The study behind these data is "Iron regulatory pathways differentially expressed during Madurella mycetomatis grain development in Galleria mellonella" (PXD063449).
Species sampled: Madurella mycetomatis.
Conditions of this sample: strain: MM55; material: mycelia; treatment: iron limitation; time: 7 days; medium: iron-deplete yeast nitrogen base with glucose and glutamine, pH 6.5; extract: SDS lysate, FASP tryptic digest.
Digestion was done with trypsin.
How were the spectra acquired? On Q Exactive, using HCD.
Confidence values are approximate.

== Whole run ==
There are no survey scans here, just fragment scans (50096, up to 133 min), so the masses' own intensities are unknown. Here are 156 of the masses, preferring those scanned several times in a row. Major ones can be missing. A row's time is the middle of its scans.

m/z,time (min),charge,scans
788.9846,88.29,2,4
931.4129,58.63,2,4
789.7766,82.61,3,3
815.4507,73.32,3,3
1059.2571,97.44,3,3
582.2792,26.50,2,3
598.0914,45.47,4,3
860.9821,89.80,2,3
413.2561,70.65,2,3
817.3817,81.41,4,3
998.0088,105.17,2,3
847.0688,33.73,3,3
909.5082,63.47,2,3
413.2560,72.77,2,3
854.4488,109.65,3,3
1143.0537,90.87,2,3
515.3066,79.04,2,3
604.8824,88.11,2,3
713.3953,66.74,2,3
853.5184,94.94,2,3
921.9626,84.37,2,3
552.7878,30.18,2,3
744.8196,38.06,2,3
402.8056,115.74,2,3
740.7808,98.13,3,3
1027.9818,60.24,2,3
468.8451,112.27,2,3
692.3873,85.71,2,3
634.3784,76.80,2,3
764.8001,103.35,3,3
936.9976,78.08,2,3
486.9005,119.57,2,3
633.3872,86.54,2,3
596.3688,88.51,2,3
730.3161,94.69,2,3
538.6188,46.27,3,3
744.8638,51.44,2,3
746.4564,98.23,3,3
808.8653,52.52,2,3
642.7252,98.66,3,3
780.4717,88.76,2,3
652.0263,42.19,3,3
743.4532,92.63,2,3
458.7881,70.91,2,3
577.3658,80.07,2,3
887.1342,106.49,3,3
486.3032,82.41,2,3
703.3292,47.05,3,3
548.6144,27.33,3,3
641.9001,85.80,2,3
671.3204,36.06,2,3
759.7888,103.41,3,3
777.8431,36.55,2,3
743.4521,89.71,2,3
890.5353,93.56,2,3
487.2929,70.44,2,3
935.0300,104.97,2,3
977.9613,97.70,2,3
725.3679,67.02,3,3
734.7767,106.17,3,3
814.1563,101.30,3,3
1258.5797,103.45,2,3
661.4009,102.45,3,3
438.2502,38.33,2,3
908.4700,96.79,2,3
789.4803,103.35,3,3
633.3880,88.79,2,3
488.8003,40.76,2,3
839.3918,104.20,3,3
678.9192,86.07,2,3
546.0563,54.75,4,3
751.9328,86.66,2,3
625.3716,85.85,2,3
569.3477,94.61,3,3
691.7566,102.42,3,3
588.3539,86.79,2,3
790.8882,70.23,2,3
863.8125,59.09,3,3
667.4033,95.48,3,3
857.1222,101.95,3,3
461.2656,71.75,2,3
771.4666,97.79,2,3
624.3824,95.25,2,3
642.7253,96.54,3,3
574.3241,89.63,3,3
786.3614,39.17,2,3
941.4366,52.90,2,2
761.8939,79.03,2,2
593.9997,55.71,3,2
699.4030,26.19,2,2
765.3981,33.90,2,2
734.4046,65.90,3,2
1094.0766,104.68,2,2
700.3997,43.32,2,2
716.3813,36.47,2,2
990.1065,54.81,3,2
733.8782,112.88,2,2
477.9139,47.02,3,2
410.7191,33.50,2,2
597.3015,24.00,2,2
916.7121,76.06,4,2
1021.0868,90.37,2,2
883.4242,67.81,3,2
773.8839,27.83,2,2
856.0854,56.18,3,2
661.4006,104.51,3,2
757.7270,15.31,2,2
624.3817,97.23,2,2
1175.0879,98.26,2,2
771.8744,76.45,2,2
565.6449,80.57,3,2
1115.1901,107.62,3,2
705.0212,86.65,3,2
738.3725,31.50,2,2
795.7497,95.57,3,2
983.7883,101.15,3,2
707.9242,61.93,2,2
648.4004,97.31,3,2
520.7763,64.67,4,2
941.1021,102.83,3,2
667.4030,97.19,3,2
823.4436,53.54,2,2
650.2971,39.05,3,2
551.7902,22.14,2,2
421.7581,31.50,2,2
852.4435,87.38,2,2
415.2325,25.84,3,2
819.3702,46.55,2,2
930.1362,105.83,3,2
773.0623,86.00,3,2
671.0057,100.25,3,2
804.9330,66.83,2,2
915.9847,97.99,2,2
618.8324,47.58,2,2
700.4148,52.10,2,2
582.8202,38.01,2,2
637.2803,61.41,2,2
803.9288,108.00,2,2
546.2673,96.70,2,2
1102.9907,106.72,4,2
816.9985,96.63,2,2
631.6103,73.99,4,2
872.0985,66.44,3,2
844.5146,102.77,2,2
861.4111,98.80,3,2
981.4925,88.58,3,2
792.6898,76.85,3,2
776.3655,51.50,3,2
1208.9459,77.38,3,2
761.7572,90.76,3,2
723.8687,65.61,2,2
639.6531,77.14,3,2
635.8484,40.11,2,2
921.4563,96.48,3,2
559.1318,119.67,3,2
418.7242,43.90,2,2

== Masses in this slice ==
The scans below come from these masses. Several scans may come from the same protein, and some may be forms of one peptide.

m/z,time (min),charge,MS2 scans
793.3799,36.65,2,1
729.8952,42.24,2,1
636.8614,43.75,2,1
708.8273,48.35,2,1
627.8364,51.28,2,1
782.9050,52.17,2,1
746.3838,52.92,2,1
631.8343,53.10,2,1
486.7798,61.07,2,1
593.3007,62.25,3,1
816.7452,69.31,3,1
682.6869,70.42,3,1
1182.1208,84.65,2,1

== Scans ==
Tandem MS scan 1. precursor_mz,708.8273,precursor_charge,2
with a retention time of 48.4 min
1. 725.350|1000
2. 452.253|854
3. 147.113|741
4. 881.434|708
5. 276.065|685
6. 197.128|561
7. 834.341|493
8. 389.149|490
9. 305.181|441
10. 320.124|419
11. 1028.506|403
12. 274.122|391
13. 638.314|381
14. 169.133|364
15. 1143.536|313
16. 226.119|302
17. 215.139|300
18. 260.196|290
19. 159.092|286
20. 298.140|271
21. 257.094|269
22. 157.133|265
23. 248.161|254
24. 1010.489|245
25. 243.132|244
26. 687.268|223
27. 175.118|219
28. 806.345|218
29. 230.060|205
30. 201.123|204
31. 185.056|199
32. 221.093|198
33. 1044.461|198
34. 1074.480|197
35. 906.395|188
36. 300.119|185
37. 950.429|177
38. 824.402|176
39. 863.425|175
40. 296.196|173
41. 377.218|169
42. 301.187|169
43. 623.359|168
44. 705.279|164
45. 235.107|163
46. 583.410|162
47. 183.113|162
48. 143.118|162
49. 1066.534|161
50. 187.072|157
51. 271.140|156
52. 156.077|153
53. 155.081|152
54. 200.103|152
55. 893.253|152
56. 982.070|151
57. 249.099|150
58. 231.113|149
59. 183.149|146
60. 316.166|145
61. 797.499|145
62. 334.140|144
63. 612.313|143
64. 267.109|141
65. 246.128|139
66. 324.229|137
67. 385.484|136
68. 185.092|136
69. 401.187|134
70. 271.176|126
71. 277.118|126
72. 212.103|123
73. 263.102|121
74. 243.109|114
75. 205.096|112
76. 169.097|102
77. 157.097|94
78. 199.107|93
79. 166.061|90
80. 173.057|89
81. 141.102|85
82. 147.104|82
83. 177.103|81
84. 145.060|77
Suggested sequence: LC(+57.02)DFGVSGEFGTK (99%)
Annotated peaks:
147.11 → y1
246.13 → a2
248.16 → y2
274.12 → b2
305.18 → y3
320.12 → int(DFG)
334.14 → int(GEF)
389.15 → b3
452.25 → y4
638.31 → y6
725.35 → y7
863.43 → y9-H2O
881.43 → y9
1010.49 → y10-H2O
1028.51 → y10
1143.54 → y11

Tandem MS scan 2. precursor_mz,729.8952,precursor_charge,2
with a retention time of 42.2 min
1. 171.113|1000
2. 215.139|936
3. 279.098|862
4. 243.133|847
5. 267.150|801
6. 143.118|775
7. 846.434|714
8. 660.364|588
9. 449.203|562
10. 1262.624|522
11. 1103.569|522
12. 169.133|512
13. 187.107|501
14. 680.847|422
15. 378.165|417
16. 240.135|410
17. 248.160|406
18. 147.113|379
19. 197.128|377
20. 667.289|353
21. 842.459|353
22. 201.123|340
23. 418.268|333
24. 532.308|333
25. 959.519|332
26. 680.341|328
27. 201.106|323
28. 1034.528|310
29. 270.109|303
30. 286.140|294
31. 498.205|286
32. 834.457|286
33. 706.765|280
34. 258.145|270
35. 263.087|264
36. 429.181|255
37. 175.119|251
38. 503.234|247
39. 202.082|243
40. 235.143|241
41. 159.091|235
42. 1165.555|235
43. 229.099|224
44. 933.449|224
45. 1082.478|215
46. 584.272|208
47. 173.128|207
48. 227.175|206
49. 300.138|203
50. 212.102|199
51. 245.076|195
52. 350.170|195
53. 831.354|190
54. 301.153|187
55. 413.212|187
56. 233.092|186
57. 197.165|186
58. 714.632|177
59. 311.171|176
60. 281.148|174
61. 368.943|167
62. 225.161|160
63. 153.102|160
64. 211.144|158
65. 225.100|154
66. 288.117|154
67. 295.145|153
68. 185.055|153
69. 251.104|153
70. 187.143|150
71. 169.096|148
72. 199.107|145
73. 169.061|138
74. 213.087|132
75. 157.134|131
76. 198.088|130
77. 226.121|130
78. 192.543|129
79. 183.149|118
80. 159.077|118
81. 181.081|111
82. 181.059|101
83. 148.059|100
Suggested sequence: IELGSLGEGAGGAVTK (99%)
Annotated peaks:
147.11 → y1
215.14 → a2
240.14 → int(LGS-H2O)
243.13 → b2
248.16 → y2
258.15 → int(LGS)
418.27 → y4
532.31 → y6
660.36 → y8
846.43 → y10
959.52 → y11
1103.57 → y13

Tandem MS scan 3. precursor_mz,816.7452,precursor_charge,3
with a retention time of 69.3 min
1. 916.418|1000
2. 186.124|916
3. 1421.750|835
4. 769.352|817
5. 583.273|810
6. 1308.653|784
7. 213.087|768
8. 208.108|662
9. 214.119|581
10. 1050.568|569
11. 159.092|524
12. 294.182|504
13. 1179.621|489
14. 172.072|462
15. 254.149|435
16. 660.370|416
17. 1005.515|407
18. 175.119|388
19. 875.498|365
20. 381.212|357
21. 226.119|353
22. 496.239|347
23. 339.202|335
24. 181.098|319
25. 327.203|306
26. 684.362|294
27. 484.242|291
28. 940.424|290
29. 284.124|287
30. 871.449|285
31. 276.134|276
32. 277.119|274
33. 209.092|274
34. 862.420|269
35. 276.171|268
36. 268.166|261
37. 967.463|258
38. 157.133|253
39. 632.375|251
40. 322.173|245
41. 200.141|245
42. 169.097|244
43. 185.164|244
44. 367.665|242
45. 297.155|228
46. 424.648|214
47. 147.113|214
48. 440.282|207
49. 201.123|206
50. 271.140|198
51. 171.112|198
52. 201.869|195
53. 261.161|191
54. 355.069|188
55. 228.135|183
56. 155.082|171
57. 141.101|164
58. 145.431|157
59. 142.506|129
Suggested sequence: QPIPTLKDEPDANIFWSDSFK (90%)
Annotated peaks:
147.11 → y1
159.09 → immonium W
208.11 → b2-H2O
209.09 → b2-NH3
226.12 → b2
276.17 → y2-H2O
284.12 → int(PDA)
294.18 → y2
322.17 → b3-NH3
339.20 → b3
381.21 → y3
496.24 → y4
583.27 → y5
632.38 → b6-H2O
769.35 → y6
875.50 → b8-H2O
916.42 → y7

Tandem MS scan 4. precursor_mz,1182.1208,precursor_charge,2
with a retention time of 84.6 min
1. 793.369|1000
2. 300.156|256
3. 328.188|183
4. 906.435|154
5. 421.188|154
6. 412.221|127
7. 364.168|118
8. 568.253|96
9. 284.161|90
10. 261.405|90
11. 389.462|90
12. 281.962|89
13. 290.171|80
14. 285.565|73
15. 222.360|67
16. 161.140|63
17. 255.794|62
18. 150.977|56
Suggested sequence: unidentified

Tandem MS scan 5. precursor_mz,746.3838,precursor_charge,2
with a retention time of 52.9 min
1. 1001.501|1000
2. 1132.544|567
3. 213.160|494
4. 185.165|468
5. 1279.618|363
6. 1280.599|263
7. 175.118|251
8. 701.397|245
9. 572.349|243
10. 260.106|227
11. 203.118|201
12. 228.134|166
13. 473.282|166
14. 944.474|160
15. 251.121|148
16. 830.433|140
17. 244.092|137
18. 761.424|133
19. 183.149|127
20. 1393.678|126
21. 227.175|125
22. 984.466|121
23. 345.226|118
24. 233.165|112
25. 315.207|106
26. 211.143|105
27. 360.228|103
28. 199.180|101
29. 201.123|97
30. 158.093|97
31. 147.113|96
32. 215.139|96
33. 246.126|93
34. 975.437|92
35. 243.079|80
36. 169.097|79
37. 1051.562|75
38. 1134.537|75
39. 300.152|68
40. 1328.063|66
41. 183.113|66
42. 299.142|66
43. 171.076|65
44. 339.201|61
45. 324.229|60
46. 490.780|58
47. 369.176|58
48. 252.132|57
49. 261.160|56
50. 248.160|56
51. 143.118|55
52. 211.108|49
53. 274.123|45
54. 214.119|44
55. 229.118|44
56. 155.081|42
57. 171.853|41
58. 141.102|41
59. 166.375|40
Suggested sequence: VLFMGNEEVQGIR (99%)
Annotated peaks:
158.09 → y1-NH3
175.12 → y1
185.17 → a2
201.12 → int(EV-CO)
211.11 → int(EV-H2O)
213.16 → b2
228.13 → int(VQ)
229.12 → int(EV)
233.17 → int(LF-CO)
244.09 → int(NE)
261.16 → int(LF)
345.23 → y3
360.23 → b3
473.28 → y4
572.35 → y5
701.40 → y6
830.43 → y7
944.47 → y8
984.47 → y9-NH3
1001.50 → y9
1132.54 → y10
1279.62 → y11

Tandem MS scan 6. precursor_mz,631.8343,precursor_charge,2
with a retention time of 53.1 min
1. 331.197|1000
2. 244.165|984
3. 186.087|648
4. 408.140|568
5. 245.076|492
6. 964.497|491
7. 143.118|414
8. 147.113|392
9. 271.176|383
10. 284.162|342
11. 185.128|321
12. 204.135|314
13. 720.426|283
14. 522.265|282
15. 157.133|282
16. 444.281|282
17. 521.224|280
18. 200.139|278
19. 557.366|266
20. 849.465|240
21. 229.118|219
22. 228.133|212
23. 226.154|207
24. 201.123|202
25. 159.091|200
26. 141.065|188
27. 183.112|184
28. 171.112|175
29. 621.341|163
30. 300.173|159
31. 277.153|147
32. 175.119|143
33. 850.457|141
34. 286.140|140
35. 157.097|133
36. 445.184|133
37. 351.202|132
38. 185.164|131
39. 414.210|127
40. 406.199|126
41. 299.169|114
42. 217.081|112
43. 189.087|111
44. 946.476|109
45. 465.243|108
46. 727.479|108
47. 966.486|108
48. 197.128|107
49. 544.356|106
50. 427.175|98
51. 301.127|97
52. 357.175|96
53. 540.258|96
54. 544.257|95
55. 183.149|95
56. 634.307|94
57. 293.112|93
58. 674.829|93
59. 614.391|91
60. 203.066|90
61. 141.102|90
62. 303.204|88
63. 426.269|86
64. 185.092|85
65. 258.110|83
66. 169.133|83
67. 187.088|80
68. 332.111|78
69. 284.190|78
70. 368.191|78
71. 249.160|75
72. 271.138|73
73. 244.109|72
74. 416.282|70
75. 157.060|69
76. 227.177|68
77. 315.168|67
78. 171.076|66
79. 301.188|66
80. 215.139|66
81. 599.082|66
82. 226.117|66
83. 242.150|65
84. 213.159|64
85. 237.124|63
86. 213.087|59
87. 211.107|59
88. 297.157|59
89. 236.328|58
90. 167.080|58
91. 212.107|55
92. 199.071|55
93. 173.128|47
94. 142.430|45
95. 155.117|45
Suggested sequence: AGGLDEYLLSPK (99%)
Annotated peaks:
147.11 → y1
186.09 → b3
226.15 → y2-H2O
228.13 → int(GGL)
244.17 → y2
271.18 → a4
286.14 → int(GLD)
299.17 → b4
331.20 → y3
406.20 → int(EYL)
408.14 → int(DEY)
426.27 → y4-H2O
444.28 → y4
521.22 → int(LDEY)
557.37 → y5
720.43 → y6
849.47 → y7
964.50 → y8

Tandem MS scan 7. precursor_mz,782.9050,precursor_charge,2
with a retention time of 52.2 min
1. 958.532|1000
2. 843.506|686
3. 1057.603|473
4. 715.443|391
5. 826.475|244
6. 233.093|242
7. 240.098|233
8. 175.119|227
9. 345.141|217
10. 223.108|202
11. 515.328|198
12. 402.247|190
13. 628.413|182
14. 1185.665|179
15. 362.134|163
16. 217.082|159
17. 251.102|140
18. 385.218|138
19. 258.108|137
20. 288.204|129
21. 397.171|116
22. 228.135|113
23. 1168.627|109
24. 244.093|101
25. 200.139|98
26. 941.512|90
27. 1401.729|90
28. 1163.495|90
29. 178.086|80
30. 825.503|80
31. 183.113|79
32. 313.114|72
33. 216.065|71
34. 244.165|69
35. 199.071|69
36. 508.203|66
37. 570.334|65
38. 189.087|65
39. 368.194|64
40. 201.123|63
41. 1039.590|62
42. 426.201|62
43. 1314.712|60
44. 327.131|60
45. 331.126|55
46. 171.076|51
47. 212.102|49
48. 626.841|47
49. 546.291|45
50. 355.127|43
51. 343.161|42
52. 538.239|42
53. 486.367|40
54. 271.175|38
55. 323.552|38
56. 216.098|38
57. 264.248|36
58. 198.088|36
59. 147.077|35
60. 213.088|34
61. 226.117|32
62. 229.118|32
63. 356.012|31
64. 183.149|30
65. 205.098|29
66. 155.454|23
Suggested sequence: YSEQVDQSLLNLR (99%)
Annotated peaks:
175.12 → y1
183.11 → int(SL-H2O)
189.09 → int(SE-CO)
198.09 → int(QS-H2O)
199.07 → int(SE-H2O)
200.14 → int(QV-CO)
201.12 → int(SL)
216.10 → int(QS)
217.08 → int(SE)
223.11 → a2
228.14 → int(QV)
233.09 → b2-H2O
240.10 → int(EQ-H2O)
244.09 → int(DQ)
251.10 → b2
258.11 → int(EQ)
271.18 → y2-NH3
288.20 → y2
313.11 → int(DQS-H2O)
327.13 → int(SEQ-H2O)
331.13 → int(DQS)
343.16 → int(QVD)
345.14 → int(SEQ)
362.13 → b3-H2O
385.22 → y3-NH3
402.25 → y3
508.20 → b4
515.33 → y4
628.41 → y5
715.44 → y6
825.50 → y7-H2O
826.48 → y7-NH3
843.51 → y7
941.51 → y8-NH3
958.53 → y8
1039.59 → y9-H2O
1057.60 → y9
1168.63 → y10-NH3
1185.67 → y10
1314.71 → y11
1401.73 → y12

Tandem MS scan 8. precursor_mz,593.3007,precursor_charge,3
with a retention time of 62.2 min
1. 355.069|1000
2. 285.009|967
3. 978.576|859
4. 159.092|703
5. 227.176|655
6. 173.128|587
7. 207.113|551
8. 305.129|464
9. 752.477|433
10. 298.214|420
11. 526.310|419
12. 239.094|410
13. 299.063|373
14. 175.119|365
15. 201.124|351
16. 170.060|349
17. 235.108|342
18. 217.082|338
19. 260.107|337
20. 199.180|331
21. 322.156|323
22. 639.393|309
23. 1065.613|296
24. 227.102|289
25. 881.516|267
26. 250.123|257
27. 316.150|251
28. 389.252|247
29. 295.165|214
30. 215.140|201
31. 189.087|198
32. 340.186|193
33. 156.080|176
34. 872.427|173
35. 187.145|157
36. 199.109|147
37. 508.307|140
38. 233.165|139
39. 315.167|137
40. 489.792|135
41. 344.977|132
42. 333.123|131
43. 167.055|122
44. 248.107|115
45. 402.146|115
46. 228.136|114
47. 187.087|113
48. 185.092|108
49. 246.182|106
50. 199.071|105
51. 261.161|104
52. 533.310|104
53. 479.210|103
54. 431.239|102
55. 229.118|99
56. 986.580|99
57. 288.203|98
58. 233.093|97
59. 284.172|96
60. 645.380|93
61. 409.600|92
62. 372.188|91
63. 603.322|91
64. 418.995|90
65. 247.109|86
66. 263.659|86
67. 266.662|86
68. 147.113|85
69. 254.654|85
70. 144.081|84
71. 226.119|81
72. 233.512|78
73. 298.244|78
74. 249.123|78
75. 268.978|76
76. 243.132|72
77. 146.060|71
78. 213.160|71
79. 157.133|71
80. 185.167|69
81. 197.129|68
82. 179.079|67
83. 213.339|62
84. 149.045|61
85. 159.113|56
Suggested sequence: WYSEFSPELLHTIR (99%)
Annotated peaks:
159.09 → immonium W
175.12 → y1
254.65 → y4-H2O++
263.66 → y4++
288.20 → y2
322.16 → a2
340.19 → int(PEL)
389.25 → y3
489.79 → y8++
508.31 → y4-H2O
526.31 → y4
533.31 → y9++
639.39 → y5
752.48 → y6
881.52 → y7
978.58 → y8
1065.61 → y9

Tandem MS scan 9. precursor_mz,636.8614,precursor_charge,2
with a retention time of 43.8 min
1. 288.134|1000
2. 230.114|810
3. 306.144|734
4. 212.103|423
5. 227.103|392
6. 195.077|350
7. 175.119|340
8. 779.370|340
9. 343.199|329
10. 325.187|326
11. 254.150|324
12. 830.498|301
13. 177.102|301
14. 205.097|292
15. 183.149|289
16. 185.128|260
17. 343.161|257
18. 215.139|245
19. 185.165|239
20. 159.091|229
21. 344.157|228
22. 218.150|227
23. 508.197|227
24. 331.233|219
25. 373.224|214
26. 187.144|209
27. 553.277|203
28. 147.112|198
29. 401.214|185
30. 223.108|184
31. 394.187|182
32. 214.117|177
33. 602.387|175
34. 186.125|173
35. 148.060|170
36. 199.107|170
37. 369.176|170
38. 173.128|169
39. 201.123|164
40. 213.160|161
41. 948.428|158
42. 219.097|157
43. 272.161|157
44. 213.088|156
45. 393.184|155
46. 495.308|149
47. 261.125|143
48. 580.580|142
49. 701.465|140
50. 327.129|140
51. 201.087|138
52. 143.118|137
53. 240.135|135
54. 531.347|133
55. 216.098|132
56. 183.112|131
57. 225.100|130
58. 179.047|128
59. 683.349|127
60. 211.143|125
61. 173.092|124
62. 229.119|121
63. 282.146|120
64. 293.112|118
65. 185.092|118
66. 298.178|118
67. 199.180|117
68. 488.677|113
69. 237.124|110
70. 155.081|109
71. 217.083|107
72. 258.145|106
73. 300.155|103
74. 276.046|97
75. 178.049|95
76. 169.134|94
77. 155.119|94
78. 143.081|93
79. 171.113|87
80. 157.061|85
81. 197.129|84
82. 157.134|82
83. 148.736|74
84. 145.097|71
Suggested sequence: TQNVEVASLLAK (99%)
Annotated peaks:
147.11 → y1
201.12 → y2-NH3
212.10 → b2-H2O
213.09 → b2-NH3
218.15 → y2
230.11 → b2
327.13 → b3-NH3
331.23 → y3
344.16 → b3
531.35 → y5
602.39 → y6
701.47 → y7
830.50 → y8

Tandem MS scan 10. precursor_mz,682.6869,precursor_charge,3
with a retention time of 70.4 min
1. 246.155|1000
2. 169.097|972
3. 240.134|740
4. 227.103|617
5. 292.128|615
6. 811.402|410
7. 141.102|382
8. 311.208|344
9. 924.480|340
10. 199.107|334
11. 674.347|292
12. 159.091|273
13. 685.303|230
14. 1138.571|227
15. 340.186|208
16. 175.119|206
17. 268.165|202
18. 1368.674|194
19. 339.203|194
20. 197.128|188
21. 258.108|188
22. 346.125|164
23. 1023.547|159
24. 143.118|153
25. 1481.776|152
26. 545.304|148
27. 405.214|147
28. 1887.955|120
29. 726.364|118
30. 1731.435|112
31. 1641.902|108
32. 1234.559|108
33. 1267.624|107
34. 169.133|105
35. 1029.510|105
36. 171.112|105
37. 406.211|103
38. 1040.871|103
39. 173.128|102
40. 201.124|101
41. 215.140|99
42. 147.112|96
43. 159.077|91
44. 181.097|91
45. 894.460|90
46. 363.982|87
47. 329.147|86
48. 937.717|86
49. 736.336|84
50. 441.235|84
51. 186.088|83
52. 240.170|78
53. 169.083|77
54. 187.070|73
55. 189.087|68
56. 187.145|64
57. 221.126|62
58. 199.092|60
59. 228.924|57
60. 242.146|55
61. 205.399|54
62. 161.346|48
Suggested sequence: APAVPELTEDVLHEAIDAR (99%)
Annotated peaks:
141.10 → a2
143.12 → int(AV-CO)
159.08 → int(DA-CO)
169.10 → b2
169.13 → int(VP-CO)
171.11 → int(AV)
175.12 → y1
181.10 → y3++
187.07 → int(DA)
187.15 → int(LT-CO)
197.13 → int(VP)
199.11 → int(PE-CO)
215.14 → int(LT)
227.10 → int(PE)
240.13 → b3
246.16 → y2
268.17 → int(PAV)
311.21 → a4
339.20 → b4
340.19 → int(PEL)
346.13 → int(TED)
406.21 → y7++
441.24 → int(PELT)
545.30 → y5
674.35 → y6
685.30 → int(PELTED)
811.40 → y7
924.48 → y8
1023.55 → y9
1138.57 → y10
1267.62 → y11
1368.67 → y12
1481.78 → y13

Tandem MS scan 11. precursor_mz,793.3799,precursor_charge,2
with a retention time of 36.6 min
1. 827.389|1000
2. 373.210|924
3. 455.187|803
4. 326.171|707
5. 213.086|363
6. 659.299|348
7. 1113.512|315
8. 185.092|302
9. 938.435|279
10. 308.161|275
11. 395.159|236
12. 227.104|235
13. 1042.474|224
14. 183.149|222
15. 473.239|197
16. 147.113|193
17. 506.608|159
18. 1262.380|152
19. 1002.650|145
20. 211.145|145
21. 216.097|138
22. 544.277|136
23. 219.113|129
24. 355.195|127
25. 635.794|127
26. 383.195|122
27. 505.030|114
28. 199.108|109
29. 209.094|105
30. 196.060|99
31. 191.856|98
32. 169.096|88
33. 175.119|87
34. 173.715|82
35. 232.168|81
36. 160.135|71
Suggested sequence: DPLFASQPAGGGDPEK (99%)
Annotated peaks:
147.11 → y1
169.10 → int(PA)
183.15 → int(PL-CO)
185.09 → a2
199.11 → int(PE-CO)
209.09 → int(PE-H2O)
211.15 → int(PL)
213.09 → b2
216.10 → int(SQ)
219.11 → int(FA)
227.10 → int(PE)
308.16 → b3-H2O
326.17 → b3
355.20 → y3-H2O
373.21 → y3
455.19 → int(PAGGGD)
473.24 → b4
544.28 → b5
659.30 → y7
827.39 → y9
1042.47 → y11
1113.51 → y12

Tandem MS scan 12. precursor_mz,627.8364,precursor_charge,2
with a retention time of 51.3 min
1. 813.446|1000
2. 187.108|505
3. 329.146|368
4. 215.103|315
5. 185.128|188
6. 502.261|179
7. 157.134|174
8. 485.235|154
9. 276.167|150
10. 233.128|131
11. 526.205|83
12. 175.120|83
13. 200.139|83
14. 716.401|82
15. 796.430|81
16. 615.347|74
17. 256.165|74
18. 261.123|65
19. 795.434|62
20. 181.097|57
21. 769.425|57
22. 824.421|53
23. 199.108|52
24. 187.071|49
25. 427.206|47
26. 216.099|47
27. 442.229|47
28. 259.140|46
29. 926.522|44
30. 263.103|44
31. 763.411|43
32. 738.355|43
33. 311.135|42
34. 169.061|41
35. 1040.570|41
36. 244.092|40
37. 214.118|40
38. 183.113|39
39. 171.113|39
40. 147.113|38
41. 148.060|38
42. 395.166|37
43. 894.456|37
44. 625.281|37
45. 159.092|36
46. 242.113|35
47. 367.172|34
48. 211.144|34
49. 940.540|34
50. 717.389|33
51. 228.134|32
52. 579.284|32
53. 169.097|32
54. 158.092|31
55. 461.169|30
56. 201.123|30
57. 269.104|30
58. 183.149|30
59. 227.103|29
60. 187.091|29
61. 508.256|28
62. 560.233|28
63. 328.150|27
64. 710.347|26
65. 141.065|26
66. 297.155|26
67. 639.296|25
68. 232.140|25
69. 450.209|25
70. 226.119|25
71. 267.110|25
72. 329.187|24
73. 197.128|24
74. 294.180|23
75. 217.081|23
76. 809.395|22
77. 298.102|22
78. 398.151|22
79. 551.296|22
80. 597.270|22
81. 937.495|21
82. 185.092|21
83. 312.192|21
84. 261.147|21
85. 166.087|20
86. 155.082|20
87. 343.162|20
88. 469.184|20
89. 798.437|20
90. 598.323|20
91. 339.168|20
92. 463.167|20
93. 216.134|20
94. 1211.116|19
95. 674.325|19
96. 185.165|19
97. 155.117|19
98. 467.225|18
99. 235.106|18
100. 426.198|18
Suggested sequence: DVNLPTLPETR (99%)
Annotated peaks:
158.09 → y1-NH3
171.11 → int(PT-CO)
175.12 → y1
181.10 → int(PT-H2O)
183.15 → int(LP-CO)
187.11 → a2
199.11 → int(PT)
200.14 → int(NL-CO)
211.14 → int(LP)
214.12 → int(VN)
215.10 → b2
227.10 → int(PE)
228.13 → int(NL)
259.14 → y2-NH3
276.17 → y2
294.18 → int(LPT-H2O)
311.14 → b3-H2O
312.19 → int(LPT)
328.15 → int(PET)
329.15 → b3
442.23 → b4
485.24 → y4-NH3
502.26 → y4
598.32 → y5-NH3
615.35 → y5
716.40 → y6
795.43 → y7-H2O
796.43 → y7-NH3
813.45 → y7
926.52 → y8
1040.57 → y9

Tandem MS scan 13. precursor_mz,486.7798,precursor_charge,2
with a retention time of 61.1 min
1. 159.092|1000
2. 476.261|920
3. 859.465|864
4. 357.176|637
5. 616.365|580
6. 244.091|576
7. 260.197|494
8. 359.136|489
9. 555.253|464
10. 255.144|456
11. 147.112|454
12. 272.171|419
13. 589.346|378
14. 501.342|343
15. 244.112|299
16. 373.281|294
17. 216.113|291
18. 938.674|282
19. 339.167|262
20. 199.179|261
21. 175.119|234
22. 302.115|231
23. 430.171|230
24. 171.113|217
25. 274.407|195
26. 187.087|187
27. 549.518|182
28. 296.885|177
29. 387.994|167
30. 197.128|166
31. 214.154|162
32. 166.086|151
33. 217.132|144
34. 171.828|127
Suggested sequence: IGWDQLLK (99%)
Annotated peaks:
147.11 → y1
159.09 → immonium W
171.11 → b2
260.20 → y2
357.18 → int(DQL)
359.14 → int(GWD)
373.28 → y3
430.17 → int(WDQ)
501.34 → y4
616.37 → y5
859.47 → y7

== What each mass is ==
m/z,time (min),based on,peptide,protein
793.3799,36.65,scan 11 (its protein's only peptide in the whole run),DPLFASQPAGGGDPEK,Siderophore iron transporter mirB (A0A175VQI2) (rests on one peptide)
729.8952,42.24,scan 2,IELGSLGEGAGGAVTK,MAP kinase kinase skh1/pek1 (A0A175VWQ5)
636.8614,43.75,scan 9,TQNVEVASLLAK,Bud site selection protein 7 (A0A175W4B1)
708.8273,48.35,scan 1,LC(+57.02)DFGVSGEFGTK,MAP kinase kinase skh1/pek1 (A0A175VWQ5)
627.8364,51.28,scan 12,DVNLPTLPETR,Bud site selection protein 7 (A0A175W4B1)
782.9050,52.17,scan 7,YSEQVDQSLLNLR,Bud site selection protein 7 (A0A175W4B1)
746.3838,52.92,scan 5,VLFMGNEEVQGIR,Bud site selection protein 7 (A0A175W4B1)
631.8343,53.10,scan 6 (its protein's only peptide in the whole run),AGGLDEYLLSPK,Large ribosomal subunit protein bL28m (A0A175WDY7) (rests on one peptide)
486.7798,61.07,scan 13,IGWDQLLK,Bud site selection protein 7 (A0A175W4B1)
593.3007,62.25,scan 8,WYSEFSPELLHTIR,Bud site selection protein 7 (A0A175W4B1)
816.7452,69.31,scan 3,QPIPTLKDEPDANIFWSDSFK,MAP kinase kinase skh1/pek1 (A0A175VWQ5)
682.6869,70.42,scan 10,APAVPELTEDVLHEAIDAR,Bud site selection protein 7 (A0A175W4B1)
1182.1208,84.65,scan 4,unassigned,-

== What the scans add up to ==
- Scans 1, 2 and 3: 3 peptides of MAP kinase kinase skh1/pek1 (MMYC01_208733, A0A175VWQ5). These scans cover residues 214-229, 356-368 and 437-457 of its 517 residues.
- Scans 5, 7, 8, 9, 10, 12 and 13: 7 peptides of Bud site selection protein 7 (MMYC01_204900, A0A175W4B1). These scans cover residues 3-21, 233-257, 359-369, 381-393, 415-422 and 647-660 of its 705 residues.